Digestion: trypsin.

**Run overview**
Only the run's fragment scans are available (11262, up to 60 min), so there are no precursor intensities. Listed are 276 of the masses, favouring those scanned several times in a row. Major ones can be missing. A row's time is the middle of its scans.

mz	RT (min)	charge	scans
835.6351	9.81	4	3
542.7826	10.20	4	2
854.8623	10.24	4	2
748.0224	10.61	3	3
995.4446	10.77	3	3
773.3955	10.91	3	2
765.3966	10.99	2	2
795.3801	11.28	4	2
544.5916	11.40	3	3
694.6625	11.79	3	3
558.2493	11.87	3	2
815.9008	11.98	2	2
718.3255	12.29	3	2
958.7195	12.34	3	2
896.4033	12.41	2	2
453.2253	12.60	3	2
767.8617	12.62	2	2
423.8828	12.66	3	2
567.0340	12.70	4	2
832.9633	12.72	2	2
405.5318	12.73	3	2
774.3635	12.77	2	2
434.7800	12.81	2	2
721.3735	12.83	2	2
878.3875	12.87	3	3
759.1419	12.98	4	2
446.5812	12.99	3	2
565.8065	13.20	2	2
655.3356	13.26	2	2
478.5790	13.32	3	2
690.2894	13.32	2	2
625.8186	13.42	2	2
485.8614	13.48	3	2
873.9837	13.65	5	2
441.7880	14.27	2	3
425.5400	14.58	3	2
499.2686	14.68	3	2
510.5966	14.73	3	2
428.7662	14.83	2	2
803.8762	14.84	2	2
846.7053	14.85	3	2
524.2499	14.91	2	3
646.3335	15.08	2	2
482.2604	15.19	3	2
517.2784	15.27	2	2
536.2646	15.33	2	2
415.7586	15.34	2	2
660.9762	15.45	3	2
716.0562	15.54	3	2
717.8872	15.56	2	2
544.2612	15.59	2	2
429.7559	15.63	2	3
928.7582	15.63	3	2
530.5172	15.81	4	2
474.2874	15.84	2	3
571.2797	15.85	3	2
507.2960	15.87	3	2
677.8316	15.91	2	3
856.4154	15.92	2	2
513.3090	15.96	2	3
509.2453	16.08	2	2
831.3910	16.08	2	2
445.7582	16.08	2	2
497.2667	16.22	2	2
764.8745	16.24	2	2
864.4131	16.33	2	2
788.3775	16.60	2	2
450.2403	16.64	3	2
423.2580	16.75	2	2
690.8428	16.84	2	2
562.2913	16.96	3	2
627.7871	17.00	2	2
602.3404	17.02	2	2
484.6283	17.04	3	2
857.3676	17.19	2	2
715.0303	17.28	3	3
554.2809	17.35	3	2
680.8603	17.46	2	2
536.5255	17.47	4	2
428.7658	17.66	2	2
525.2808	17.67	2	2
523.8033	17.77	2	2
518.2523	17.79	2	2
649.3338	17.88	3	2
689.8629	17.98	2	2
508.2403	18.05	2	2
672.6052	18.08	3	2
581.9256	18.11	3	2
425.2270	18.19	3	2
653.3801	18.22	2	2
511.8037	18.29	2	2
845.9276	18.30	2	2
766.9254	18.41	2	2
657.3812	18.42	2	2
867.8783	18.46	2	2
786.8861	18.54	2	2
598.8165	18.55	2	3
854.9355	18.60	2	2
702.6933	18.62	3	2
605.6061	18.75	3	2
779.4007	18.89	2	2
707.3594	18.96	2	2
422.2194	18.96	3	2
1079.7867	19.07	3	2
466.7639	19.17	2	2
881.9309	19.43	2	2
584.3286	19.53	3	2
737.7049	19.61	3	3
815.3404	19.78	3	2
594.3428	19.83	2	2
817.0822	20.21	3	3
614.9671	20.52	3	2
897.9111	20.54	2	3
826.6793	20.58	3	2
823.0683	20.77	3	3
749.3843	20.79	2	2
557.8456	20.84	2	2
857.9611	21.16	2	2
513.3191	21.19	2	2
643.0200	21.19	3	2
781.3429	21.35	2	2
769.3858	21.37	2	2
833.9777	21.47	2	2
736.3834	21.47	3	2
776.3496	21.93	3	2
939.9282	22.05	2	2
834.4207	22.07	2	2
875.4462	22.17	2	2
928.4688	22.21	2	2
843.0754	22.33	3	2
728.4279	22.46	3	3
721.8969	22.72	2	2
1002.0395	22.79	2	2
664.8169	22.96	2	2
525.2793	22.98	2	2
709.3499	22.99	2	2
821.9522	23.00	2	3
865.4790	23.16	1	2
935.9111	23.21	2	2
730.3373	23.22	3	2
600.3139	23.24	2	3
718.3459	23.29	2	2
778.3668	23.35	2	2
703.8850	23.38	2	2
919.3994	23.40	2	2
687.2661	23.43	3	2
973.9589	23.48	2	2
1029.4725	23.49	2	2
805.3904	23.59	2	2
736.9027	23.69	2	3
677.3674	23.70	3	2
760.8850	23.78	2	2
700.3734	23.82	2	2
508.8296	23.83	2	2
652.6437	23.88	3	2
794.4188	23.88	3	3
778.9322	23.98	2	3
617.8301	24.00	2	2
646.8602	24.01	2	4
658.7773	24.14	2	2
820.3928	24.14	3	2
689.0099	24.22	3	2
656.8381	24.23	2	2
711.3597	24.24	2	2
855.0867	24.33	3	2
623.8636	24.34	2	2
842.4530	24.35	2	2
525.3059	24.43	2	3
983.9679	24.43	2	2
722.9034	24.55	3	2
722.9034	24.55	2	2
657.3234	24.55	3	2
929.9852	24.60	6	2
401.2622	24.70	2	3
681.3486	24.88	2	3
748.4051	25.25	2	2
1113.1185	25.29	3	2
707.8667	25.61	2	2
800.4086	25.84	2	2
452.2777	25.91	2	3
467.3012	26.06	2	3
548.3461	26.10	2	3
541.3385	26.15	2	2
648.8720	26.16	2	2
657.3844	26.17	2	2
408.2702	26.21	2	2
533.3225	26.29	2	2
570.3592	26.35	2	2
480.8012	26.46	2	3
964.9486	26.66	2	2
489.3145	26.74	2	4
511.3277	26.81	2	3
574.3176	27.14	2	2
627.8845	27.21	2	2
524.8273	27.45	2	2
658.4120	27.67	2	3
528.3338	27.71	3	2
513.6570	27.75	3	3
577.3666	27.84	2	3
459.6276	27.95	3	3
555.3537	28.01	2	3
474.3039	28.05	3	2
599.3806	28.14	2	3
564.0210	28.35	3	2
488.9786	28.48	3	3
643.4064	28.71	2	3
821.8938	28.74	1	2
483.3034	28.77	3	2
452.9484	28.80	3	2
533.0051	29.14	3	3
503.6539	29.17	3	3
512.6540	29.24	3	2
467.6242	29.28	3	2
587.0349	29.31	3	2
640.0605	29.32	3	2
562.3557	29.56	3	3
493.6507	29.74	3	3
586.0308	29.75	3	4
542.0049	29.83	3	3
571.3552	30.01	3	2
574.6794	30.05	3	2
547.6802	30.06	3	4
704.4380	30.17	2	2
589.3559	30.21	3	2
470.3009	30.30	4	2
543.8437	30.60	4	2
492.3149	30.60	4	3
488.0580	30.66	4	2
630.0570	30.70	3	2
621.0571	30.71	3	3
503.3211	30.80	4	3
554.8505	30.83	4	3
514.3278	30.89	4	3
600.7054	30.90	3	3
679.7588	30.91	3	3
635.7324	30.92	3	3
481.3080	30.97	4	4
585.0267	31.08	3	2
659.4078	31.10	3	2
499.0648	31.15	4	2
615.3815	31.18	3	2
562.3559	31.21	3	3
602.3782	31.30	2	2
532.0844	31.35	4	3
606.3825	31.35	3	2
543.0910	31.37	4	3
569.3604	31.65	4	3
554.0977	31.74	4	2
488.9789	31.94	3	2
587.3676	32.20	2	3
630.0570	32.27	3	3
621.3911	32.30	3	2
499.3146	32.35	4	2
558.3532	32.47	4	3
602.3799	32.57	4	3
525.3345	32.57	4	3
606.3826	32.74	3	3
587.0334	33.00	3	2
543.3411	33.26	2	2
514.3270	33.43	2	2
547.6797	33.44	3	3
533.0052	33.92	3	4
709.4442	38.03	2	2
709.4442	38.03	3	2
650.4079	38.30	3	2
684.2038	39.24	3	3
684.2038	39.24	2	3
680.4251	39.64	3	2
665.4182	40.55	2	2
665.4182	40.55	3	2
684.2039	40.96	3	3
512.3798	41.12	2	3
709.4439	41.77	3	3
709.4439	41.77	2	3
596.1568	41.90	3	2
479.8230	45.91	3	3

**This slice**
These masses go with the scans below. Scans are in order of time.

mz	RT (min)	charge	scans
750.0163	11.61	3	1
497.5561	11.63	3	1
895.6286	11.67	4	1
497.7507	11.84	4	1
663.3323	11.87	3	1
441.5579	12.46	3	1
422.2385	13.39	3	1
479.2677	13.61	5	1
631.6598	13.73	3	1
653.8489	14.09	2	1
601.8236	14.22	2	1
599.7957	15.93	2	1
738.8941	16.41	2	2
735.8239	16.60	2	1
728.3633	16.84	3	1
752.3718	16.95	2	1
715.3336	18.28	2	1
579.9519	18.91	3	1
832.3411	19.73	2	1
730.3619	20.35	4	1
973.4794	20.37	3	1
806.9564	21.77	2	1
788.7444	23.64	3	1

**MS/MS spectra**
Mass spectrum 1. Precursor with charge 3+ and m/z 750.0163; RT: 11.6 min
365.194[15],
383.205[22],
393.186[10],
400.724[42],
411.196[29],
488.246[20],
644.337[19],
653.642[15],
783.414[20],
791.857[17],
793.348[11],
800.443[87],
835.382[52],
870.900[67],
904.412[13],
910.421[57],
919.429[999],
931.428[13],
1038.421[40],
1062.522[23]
Fragment matches: 383.205 a4 | 393.186 b4-H2O | 400.724 y7++ | 411.196 b4 | 488.246 y4 | 644.337 y5 | 783.414 y7-NH3 | 791.857 y14++ | 800.443 y7 | 835.382 y15++ | 870.900 y16++ | 910.421 y17-H2O++ | 919.429 y17++
Call: ATTHPASSSVAC(+57.02)YDGVRPSER
Est. probability: 90%
Lower-ranked matches: -

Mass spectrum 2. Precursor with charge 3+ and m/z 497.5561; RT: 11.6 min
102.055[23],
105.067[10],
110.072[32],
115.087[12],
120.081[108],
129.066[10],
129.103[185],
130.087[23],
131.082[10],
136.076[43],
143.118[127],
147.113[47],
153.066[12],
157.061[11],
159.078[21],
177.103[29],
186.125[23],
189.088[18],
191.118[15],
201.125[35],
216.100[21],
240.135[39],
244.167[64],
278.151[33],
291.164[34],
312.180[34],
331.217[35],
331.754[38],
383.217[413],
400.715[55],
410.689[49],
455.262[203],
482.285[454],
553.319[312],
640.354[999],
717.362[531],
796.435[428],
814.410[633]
Fragment matches: 102.055 Imm-E | 110.072 Imm-H | 131.082 internal SA-CO | 159.078 internal SA | 312.180 y2 | 383.217 y3 | 482.285 y4 | 553.319 y5 | 640.354 y6 | 796.435 y8
Call: DSSM(+15.99)EEGVSAVAHR
Est. probability: 90%
Lower-ranked matches: -

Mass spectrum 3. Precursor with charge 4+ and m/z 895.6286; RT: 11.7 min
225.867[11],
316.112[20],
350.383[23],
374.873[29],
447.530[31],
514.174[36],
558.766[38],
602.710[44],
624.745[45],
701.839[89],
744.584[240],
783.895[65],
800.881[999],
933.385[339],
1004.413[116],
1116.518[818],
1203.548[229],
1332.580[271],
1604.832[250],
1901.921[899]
Fragment matches: 316.112 internal AED | 558.766 y10++ | 624.745 b12++ | 701.839 y14++ | 800.881 y16++ | 933.385 b9 | 1004.413 b10 | 1116.518 y10 | 1203.548 y11
Call: KSDEESEGAAEDAETDDAEPTAGASPSEKADENAR
Est. probability: 60%
Lower-ranked matches: -

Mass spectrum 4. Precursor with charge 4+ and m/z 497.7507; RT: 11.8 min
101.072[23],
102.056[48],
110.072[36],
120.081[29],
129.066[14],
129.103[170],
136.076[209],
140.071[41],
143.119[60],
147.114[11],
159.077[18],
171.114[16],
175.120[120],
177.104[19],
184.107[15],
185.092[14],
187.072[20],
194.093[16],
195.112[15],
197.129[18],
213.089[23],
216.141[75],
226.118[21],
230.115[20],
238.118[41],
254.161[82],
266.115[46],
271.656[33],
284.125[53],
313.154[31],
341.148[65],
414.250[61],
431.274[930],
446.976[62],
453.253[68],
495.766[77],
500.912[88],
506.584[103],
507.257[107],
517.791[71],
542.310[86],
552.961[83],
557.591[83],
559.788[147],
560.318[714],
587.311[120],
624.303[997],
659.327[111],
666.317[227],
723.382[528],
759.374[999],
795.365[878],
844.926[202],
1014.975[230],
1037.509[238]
Fragment matches: 101.072 a1 | 102.056 Imm-E | 129.066 internal AG | 136.076 Imm-Y | 143.119 internal GL-CO | 159.077 internal EG-CO | 171.114 internal GL | 175.120 y1 | 187.072 internal EG | 213.089 b2-NH3 | 216.141 y4++ | 230.115 b2 | 254.161 internal PR | 271.656 y5-H2O++ | 284.125 b3-NH3 | 341.148 b4-NH3 | 414.250 y4-NH3 | 431.274 y4 | 506.584 y13+++ | 542.310 y5-H2O | 559.788 b11-H2O++ | 560.318 y5 | 624.303 b12-H2O++ | 723.382 y6 | 759.374 y13++
Call: QTAGLPRPEGEEYEGAKR
Est. probability: 90%
Lower-ranked matches: -

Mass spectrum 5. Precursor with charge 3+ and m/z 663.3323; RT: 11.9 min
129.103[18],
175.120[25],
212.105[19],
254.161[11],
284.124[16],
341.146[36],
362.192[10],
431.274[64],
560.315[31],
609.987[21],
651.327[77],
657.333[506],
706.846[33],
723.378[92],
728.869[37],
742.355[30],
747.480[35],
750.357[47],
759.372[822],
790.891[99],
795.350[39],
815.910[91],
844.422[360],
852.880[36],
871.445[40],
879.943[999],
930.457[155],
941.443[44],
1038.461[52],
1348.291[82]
The same neutral mass as scan 4, in a different charge state and at about the same time. Shared peaks include that scan's y1, y4, y5, y6 and y13++.
Fragment matches: 175.120 y1 | 212.105 b2-H2O | 254.161 internal PR | 284.124 b3-NH3 | 341.146 b4-NH3 | 362.192 y6++ | 431.274 y4 | 560.315 y5 | 657.333 precursor-H2O+++ | 723.378 y6 | 750.357 y13-H2O++ | 759.372 y13++ | 815.910 y14++ | 844.422 y15++ | 879.943 y16++ | 930.457 y17++
Call: QTAGLPRPEGEEYEGAKR
Est. probability: 99%
Lower-ranked matches: -

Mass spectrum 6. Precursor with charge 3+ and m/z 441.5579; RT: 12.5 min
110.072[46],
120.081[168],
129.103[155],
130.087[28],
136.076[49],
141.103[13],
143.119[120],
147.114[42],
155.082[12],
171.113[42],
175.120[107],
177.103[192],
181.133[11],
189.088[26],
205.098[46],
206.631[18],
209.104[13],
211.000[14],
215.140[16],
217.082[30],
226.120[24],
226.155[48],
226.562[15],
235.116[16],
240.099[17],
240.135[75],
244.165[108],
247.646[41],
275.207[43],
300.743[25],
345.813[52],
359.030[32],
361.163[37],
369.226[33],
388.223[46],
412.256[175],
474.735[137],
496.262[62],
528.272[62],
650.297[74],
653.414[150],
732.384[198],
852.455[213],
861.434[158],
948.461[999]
Fragment matches: 120.081 Imm-F | 129.103 y1-H2O | 130.087 y1-NH3 | 143.119 internal GL-CO | 147.114 y1 | 171.113 internal GL | 177.103 a2 | 189.088 internal SE-CO | 205.098 b2 | 217.082 internal SE | 275.207 y2 | 474.735 y8++ | 732.384 y6 | 861.434 y7 | 948.461 y8
Call: GFGLSEEQAEKK
Est. probability: 99%
Lower-ranked matches: -

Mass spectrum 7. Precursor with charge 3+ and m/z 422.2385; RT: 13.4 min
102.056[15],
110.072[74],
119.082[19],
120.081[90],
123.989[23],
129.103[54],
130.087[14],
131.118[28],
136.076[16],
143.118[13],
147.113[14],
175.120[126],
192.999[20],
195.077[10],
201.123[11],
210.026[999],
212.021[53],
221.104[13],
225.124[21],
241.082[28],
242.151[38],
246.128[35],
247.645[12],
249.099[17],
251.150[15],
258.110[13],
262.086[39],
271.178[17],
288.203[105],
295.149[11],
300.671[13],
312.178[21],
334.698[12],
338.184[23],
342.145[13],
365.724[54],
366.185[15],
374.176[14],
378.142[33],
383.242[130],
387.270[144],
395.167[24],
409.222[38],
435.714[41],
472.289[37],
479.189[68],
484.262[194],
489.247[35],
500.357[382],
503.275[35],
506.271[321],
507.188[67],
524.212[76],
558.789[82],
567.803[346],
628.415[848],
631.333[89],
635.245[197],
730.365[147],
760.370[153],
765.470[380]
Fragment matches: 102.056 Imm-E | 110.072 Imm-H | 175.120 y1 | 225.124 b2-NH3 | 242.151 b2 | 258.110 internal QE | 271.178 y2-NH3 | 288.203 y2 | 374.176 b6-H2O++ | 383.242 y6++ | 387.270 y3 | 395.167 internal EHQ | 489.247 b8++ | 500.357 y4 | 503.275 y8-H2O++ | 524.212 internal QEEH | 567.803 y9-NH3++ | 628.415 y5 | 765.470 y6
Call: LQEEHQLVLR
Est. probability: 99%
Lower-ranked matches: -

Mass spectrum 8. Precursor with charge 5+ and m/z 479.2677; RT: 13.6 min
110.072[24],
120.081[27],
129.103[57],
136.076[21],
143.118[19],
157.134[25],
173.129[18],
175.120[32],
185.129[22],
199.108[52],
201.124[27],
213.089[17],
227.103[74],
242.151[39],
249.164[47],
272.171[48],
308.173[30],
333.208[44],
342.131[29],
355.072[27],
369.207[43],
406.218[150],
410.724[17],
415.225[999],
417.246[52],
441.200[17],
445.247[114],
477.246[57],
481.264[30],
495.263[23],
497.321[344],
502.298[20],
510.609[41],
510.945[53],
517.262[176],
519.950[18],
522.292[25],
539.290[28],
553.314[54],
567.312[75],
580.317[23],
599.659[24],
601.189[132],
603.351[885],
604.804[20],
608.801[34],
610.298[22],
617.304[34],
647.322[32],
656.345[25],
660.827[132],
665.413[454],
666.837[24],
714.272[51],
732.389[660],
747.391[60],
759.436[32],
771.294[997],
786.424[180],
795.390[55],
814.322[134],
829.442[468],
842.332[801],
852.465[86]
Fragment matches: 110.072 Imm-H | 143.118 a2 | 175.120 y1 | 249.164 y4++ | 272.171 y2 | 308.173 b3 | 333.208 y6++ | 369.207 y10+++ | 410.724 b8++ | 445.247 y20^5 | 497.321 y4 | 553.314 y10++ | 580.317 b11++ | 665.413 y6
Call: GLHAEGVRLPEKPDEVPAPKPR
Est. probability: 90%
Lower-ranked matches: -

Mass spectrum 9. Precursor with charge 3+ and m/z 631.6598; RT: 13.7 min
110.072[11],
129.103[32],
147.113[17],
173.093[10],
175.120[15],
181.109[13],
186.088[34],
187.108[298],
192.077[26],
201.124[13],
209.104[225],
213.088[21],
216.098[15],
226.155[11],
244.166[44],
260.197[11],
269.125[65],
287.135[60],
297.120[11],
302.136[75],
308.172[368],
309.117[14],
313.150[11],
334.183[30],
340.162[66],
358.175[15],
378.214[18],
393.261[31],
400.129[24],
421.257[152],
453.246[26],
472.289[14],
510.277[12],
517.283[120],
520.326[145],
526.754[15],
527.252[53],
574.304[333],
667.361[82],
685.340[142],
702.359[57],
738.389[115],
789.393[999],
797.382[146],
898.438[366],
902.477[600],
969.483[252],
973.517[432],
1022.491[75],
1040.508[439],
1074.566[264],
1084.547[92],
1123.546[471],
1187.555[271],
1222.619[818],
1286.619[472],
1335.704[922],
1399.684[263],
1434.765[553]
Fragment matches: 110.072 Imm-H | 181.109 a2 | 187.108 y2 | 209.104 b2 | 269.125 internal ATN-H2O | 287.135 internal ATN | 302.136 y3 | 308.172 b3 | 334.183 b6++ | 358.175 internal AATN | 393.261 a4 | 421.257 b4 | 520.326 b5 | 667.361 b6 | 1084.547 y10
Call: AHVIVM(+15.99)AATNRPNSIDPA
Est. probability: 99%
Lower-ranked matches: -

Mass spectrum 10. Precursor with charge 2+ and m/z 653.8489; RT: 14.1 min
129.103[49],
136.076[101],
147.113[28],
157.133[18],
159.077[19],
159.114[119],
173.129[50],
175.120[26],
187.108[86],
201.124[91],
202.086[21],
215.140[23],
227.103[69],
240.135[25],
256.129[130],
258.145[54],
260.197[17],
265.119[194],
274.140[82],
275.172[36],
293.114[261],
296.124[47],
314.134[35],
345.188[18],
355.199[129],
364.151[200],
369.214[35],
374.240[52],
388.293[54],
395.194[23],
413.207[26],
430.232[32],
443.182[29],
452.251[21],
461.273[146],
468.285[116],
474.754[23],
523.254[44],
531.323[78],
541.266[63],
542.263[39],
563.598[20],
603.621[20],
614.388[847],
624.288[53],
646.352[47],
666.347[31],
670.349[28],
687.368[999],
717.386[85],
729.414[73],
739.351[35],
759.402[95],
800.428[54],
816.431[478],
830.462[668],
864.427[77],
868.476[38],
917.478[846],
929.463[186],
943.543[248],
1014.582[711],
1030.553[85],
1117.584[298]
Fragment matches: 129.103 y1-H2O | 136.076 Imm-Y | 147.113 y1 | 260.197 y2 | 265.119 a2 | 293.114 b2 | 296.124 internal TDP-H2O | 314.134 internal TDP | 355.199 internal PEK | 364.151 b3 | 388.293 y3 | 468.285 internal PEKL | 614.388 y5 | 729.414 y6 | 830.462 y7 | 943.543 y8 | 1014.582 y9
Call: YEAITDPEKLK
Est. probability: 99%
Lower-ranked matches: -

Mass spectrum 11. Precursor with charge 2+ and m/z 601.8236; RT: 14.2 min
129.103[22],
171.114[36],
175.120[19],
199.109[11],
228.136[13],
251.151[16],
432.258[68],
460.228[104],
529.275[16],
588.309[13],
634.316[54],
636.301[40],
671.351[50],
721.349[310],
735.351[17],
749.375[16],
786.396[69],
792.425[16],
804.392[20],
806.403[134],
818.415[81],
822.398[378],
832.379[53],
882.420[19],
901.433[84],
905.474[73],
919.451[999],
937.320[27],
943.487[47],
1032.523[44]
Fragment matches: 171.114 b2 | 175.120 y1 | 199.109 internal PT | 432.258 y4 | 460.228 y9++ | 529.275 y5-H2O | 634.316 y6 | 721.349 y7 | 804.392 y8-H2O | 822.398 y8 | 901.433 y9-H2O | 919.451 y9 | 1032.523 y10
Call: VALPTSSDSAVR
Est. probability: 99%
Lower-ranked matches: -

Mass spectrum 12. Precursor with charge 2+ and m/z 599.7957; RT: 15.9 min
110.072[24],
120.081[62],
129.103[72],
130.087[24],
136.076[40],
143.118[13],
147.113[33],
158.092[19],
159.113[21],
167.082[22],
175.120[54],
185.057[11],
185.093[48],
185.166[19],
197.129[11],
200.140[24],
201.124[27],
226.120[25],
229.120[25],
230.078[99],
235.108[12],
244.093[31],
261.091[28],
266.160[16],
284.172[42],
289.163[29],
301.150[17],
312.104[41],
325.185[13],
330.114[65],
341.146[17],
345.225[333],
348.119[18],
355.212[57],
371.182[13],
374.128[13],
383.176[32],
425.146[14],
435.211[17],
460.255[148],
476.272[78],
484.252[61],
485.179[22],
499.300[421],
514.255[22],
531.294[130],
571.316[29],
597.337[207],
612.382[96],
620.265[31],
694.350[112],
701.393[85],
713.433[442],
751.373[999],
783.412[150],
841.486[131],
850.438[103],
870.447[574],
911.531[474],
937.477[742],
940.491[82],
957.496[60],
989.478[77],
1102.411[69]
Fragment matches: 110.072 Imm-H | 129.103 y1-H2O | 130.087 y1-NH3 | 147.113 y1 | 230.078 b3 | 266.160 y2-H2O | 284.172 y2 | 355.212 y3 | 484.252 y4 | 597.337 y5 | 783.412 y6 | 870.447 y7
Call: DGGVSWIEAHK
Est. probability: 99%
Lower-ranked matches: -

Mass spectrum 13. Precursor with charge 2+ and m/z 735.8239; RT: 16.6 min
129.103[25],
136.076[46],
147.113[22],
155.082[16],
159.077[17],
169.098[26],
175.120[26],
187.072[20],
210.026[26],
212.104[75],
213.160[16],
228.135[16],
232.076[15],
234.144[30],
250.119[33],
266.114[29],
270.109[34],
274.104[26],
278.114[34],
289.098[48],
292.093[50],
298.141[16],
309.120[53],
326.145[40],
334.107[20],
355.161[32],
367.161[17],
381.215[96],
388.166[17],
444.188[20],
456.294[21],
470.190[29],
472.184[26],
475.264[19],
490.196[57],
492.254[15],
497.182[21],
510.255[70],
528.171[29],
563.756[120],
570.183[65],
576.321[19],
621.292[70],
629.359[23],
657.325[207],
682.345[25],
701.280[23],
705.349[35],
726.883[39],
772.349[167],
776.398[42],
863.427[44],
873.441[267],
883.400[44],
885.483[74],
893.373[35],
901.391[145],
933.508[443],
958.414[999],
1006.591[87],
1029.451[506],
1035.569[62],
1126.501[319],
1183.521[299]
Fragment matches: 129.103 y1-H2O | 147.113 y1 | 155.082 internal GP | 159.077 b2 | 169.098 internal PA | 187.072 internal EG | 234.144 y2 | 270.109 b3-H2O | 274.104 internal SEG | 355.161 internal EGPA | 381.215 y3 | 470.190 internal PAGED | 510.255 y4 | 563.756 y10++ | 657.325 y5 | 772.349 y6 | 901.391 y7 | 958.414 y8 | 1029.451 y9 | 1126.501 y10 | 1183.521 y11
Call: ASEGPAGEDFEFSK
Est. probability: 99%
Lower-ranked matches: -

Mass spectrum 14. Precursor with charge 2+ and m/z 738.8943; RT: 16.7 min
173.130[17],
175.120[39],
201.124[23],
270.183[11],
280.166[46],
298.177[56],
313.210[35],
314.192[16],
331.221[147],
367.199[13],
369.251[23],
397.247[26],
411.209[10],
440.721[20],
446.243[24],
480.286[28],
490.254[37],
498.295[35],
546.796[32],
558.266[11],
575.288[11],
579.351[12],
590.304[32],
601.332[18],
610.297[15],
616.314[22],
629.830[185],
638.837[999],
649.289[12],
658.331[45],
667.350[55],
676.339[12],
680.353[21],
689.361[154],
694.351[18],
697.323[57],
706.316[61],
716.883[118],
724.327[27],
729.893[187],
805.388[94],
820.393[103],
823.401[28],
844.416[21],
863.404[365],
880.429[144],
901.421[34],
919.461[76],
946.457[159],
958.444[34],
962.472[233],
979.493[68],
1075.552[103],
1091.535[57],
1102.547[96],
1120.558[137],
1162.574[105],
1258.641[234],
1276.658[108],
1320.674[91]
Fragment matches: 173.130 a2 | 175.120 y1 | 201.124 b2 | 270.183 a3 | 280.166 b3-H2O | 298.177 b3 | 313.210 y2-H2O | 314.192 y2-NH3 | 331.221 y2 | 367.199 b4-H2O | 397.247 internal PSLV | 440.721 y7++ | 446.243 y3 | 480.286 b5-H2O | 490.254 y8++ | 498.295 b5 | 546.796 y9++ | 558.266 y4-NH3 | 575.288 y4 | 579.351 b6-H2O | 590.304 y10++ | 601.332 internal PSLVGF | 629.830 y11-H2O++ | 638.837 y11++ | 658.331 y5-H2O | 676.339 y5 | 680.353 y12-H2O++ | 689.361 y12++ | 729.893 precursor-H2O++ | 805.388 y6-H2O | 823.401 y6 | 863.404 y7-NH3 | 880.429 y7 | 962.472 y8-NH3 | 979.493 y8 | 1075.552 y9-NH3 | 1162.574 y10-NH3 | 1258.641 y11-H2O | 1276.658 y11
Call: VTPSLVGFTEDRR
Est. probability: 99%
Lower-ranked matches: -

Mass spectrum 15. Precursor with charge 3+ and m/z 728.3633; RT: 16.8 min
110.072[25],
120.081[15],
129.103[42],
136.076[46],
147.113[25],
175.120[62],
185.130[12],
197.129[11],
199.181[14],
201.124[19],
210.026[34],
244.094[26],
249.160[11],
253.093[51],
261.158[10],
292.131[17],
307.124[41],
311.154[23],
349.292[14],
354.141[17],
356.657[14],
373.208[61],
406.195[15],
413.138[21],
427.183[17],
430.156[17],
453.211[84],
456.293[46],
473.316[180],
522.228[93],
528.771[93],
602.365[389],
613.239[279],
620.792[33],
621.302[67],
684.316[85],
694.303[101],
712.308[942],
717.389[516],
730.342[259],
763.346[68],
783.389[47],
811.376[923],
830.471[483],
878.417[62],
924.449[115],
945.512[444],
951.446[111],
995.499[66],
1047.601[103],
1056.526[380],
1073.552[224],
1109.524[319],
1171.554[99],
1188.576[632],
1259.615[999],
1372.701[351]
Fragment matches: 110.072 Imm-H | 175.120 y1 | 185.130 internal LA | 201.124 internal TV | 244.094 internal DQ | 253.093 b2 | 307.124 b5++ | 354.141 b3 | 356.657 b6++ | 406.195 b7++ | 430.156 internal ADQD | 453.211 b4 | 456.293 y4-NH3 | 473.316 y4 | 528.771 y9-NH3++ | 602.365 y5 | 613.239 b5 | 621.302 y11-H2O++ | 684.316 a6 | 694.303 b6-H2O | 712.308 b6 | 717.389 y6 | 811.376 b7 | 830.471 y7 | 924.449 b8 | 945.512 y8 | 995.499 b9 | 1056.526 y9-NH3 | 1073.552 y9 | 1171.554 y10-NH3 | 1188.576 y10 | 1259.615 y11 | 1372.701 y12
Call: HDTVC(+57.02)VVLADQDLDEGKIR
Est. probability: 99%
Lower-ranked matches: -

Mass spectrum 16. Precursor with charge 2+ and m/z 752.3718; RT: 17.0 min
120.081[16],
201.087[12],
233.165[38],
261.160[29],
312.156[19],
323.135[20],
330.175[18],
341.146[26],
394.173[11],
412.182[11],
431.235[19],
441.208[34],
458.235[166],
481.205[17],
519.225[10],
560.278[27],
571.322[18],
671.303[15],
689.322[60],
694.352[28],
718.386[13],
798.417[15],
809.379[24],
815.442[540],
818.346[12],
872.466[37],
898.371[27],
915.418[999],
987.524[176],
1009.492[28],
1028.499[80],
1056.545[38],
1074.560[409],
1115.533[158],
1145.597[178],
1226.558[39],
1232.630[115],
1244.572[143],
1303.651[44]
Fragment matches: 120.081 Imm-F | 201.087 b2 | 233.165 internal FI-CO | 261.160 internal FI | 341.146 b4-H2O | 412.182 b5-H2O | 441.208 y4-NH3 | 458.235 y4 | 571.322 y5 | 671.303 b8-H2O | 689.322 b8 | 718.386 y6 | 798.417 y7-NH3 | 815.442 y7 | 915.418 b10-H2O | 987.524 y9 | 1028.499 b11-H2O | 1056.545 y10-H2O | 1074.560 y10 | 1145.597 y11 | 1232.630 y12 | 1303.651 y13
Call: EAASASATPFIPEGR
Est. probability: 90%
Lower-ranked matches: -

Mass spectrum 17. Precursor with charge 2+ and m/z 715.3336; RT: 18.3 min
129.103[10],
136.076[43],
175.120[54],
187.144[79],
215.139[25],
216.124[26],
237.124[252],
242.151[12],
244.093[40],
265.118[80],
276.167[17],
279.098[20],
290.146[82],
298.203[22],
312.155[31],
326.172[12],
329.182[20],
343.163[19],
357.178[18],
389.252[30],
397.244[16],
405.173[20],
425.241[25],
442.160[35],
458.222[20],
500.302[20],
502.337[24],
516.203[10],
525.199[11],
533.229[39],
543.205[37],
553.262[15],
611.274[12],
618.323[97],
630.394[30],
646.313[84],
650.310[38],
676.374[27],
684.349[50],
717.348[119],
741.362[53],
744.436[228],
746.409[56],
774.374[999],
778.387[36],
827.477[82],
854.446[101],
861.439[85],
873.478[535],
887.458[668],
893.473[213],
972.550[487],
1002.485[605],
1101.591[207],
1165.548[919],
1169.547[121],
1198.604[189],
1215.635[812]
Fragment matches: 136.076 Imm-Y | 175.120 y1 | 237.124 a2 | 242.151 internal LQ | 244.093 internal QD | 265.118 b2 | 279.098 internal YD | 290.146 y2 | 357.178 internal LQD | 405.173 y3 | 442.160 internal YYD | 516.203 y4-NH3 | 525.199 b4-H2O | 533.229 y4 | 543.205 b4 | 646.313 y5 | 717.348 y6 | 774.374 y7 | 887.458 y8 | 1002.485 y9 | 1165.548 y10
Call: TYYDIGALQDDR
Est. probability: 99%
Lower-ranked matches: -
Likely also present: ARPFPDGLAEDIDKGEVSAR [z=3] - 618.323 y6 | 684.349 b6 | 854.446 b8 | 861.439 y8

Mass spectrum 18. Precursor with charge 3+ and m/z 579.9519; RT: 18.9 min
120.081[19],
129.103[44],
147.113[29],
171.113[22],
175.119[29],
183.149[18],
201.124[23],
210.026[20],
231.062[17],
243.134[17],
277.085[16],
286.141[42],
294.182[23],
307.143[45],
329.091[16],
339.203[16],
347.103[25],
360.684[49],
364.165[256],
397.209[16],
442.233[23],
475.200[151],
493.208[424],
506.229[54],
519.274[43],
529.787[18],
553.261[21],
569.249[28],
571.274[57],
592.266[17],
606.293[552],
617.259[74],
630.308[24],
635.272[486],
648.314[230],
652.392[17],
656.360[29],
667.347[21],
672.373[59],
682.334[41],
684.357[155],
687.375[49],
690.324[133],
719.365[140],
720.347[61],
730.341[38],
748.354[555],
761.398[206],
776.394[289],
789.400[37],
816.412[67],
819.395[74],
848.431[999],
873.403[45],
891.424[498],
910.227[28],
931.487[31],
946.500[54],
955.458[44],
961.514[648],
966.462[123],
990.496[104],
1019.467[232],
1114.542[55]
Fragment matches: 129.103 y1-H2O | 147.113 y1 | 171.113 internal GL | 243.134 internal EI | 277.085 internal EM(+15.99) | 286.141 internal DGL | 307.143 y2 | 329.091 internal EGC(+57.02)-H2O | 347.103 internal EGC(+57.02) | 364.165 y3 | 442.233 b4-CH4SO | 475.200 y4-H2O | 493.208 y4 | 506.229 b4 | 571.274 b5-CH4SO | 606.293 y5 | 617.259 b5-H2O | 635.272 b5 | 684.357 b6-CH4SO | 690.324 y12++ | 730.341 b6-H2O | 748.354 b6 | 776.394 y7 | 873.403 y8-H2O | 891.424 y8 | 990.496 y9 | 1019.467 b9 | 1114.542 b10-H2O
Call: KTEM(+15.99)EIVDGLIEGC(+57.02)K
Est. probability: 99%
Lower-ranked matches: -

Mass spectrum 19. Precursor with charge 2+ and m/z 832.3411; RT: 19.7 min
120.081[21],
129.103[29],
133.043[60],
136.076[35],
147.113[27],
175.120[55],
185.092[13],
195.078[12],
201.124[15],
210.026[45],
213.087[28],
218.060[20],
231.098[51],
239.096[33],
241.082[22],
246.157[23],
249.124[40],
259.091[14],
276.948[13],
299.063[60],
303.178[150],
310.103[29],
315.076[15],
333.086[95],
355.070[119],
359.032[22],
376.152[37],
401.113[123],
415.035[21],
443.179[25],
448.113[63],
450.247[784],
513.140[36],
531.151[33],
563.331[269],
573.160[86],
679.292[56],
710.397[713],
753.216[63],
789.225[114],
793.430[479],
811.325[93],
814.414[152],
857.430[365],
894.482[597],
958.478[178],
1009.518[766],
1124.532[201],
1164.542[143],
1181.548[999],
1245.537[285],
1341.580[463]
Fragment matches: 120.081 Imm-F | 133.043 Imm-C(cam) | 175.120 y1 | 231.098 a2 | 241.082 b2-H2O | 246.157 y2 | 259.091 b2 | 303.178 y3 | 333.086 internal C(+57.02)GD | 401.113 b3-H2O | 448.113 internal C(+57.02)GDD | 450.247 y4 | 563.331 y5 | 573.160 b5-H2O | 710.397 y6 | 789.225 b7-H2O | 793.430 y7-CH4SO | 857.430 y7 | 894.482 y8-CH4SO | 958.478 y8 | 1124.532 y10-CH4SO | 1245.537 y11 | 1341.580 y12-CH4SO
Call: EEC(+57.02)GDDTM(+15.99)FIFGAR
Est. probability: 99%
Lower-ranked matches: -

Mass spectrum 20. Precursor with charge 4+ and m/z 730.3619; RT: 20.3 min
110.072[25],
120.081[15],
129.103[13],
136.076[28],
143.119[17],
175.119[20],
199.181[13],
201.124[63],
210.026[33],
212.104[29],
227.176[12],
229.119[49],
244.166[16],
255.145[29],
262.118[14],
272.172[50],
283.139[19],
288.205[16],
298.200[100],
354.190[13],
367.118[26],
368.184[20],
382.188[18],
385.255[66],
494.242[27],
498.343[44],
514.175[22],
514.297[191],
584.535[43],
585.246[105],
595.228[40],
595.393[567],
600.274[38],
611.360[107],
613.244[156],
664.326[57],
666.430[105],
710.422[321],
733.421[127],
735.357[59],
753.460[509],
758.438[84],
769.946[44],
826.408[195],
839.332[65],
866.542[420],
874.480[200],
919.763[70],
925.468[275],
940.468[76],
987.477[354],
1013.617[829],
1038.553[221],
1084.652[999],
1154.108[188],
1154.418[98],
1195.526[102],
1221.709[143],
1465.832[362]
Fragment matches: 110.072 Imm-H | 120.081 Imm-F | 175.119 y1 | 199.181 internal II-CO | 201.124 a2 | 212.104 internal PN | 227.176 internal II | 229.119 b2 | 255.145 y2-NH3 | 272.172 y2 | 283.139 internal PNA | 298.200 y5++ | 382.188 internal PFH | 385.255 y3 | 498.343 y4 | 514.175 internal EC(+57.02)SH | 585.246 a5 | 595.228 b5-H2O | 595.393 y5 | 611.360 y11++ | 613.244 b5 | 664.326 internal PNAPFH | 666.430 y6 | 733.421 y13++ | 753.460 y7 | 839.332 b7 | 866.542 y8 | 874.480 y16++ | 940.468 y26+++ | 1013.617 y9 | 1084.652 y10 | 1221.709 y11 | 1465.832 y13
Call: VEC(+57.02)SHPEASSSPNAPFHAFLSAPIIPR
Est. probability: 99%
Lower-ranked matches: -

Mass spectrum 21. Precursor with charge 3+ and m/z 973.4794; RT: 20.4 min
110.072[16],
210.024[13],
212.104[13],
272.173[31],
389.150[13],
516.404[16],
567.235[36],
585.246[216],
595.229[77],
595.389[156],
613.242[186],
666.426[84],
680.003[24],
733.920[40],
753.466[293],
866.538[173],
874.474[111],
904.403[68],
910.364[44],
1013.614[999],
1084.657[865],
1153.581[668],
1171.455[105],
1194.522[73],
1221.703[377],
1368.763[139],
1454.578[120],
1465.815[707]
The same neutral mass as scan 20, in a different charge state and at about the same time. Shared peaks include that scan's y6, y7, y8, y9, y10, y11, y13 and y16++.
Fragment matches: 110.072 Imm-H | 212.104 internal PN | 272.173 y2 | 389.150 b3 | 595.229 b5-H2O | 595.389 y5 | 613.242 b5 | 666.426 y6 | 753.466 y7 | 866.538 y8 | 874.474 y16++ | 910.364 b8 | 1013.614 y9 | 1084.657 y10 | 1153.581 y22++ | 1171.455 b11 | 1221.703 y11 | 1368.763 y12 | 1465.815 y13
Call: VEC(+57.02)SHPEASSSPNAPFHAFLSAPIIPR
Est. probability: 99%
Lower-ranked matches: -

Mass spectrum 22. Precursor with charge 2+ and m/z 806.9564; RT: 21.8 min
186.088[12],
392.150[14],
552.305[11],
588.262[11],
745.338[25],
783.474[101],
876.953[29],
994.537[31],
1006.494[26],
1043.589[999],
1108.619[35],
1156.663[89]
Fragment matches: 186.088 b2 | 552.305 b6-H2O | 783.474 y7 | 1043.589 y9 | 1156.663 y10
Call: GQIGTLPYPSPLTLR
Est. probability: 90%
Lower-ranked matches: -

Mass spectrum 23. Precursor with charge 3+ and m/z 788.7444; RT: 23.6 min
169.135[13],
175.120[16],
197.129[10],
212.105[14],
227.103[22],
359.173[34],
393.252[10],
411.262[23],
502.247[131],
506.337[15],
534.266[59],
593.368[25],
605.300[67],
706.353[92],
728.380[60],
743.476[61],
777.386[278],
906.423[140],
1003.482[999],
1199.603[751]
Fragment matches: 169.135 internal VP-CO | 175.120 y1 | 197.129 internal VP | 212.105 internal PN | 227.103 internal PE | 359.173 internal PNF | 393.252 internal VPVP | 502.247 y10++ | 506.337 internal PLVPV | 534.266 y5 | 593.368 internal PVSPLV | 605.300 y6 | 706.353 y7 | 777.386 y8 | 906.423 y9 | 1003.482 y10 | 1199.603 y12
Call: DVPNFPVSPLVPVPEATAGSQSR
Est. probability: 90%
Lower-ranked matches: -

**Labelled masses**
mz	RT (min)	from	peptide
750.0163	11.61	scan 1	ATTHPASSSVAC(+57.02)YDGVRPSER
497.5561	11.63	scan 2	DSSM(+15.99)EEGVSAVAHR
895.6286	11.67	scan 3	KSDEESEGAAEDAETDDAEPTAGASPSEKADENAR (uncertain)
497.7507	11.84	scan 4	QTAGLPRPEGEEYEGAKR
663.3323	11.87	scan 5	QTAGLPRPEGEEYEGAKR
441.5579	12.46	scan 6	GFGLSEEQAEKK
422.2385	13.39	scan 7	LQEEHQLVLR
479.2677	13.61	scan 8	GLHAEGVRLPEKPDEVPAPKPR
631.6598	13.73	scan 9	AHVIVM(+15.99)AATNRPNSIDPA
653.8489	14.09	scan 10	YEAITDPEKLK
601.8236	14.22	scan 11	VALPTSSDSAVR
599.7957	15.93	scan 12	DGGVSWIEAHK
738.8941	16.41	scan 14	VTPSLVGFTEDRR
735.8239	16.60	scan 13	ASEGPAGEDFEFSK
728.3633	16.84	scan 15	HDTVC(+57.02)VVLADQDLDEGKIR
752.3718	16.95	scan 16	EAASASATPFIPEGR
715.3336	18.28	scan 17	TYYDIGALQDDR
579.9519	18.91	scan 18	KTEM(+15.99)EIVDGLIEGC(+57.02)K
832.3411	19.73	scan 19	EEC(+57.02)GDDTM(+15.99)FIFGAR
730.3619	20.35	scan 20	VEC(+57.02)SHPEASSSPNAPFHAFLSAPIIPR
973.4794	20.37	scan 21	VEC(+57.02)SHPEASSSPNAPFHAFLSAPIIPR
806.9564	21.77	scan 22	GQIGTLPYPSPLTLR
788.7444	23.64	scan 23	DVPNFPVSPLVPVPEATAGSQSR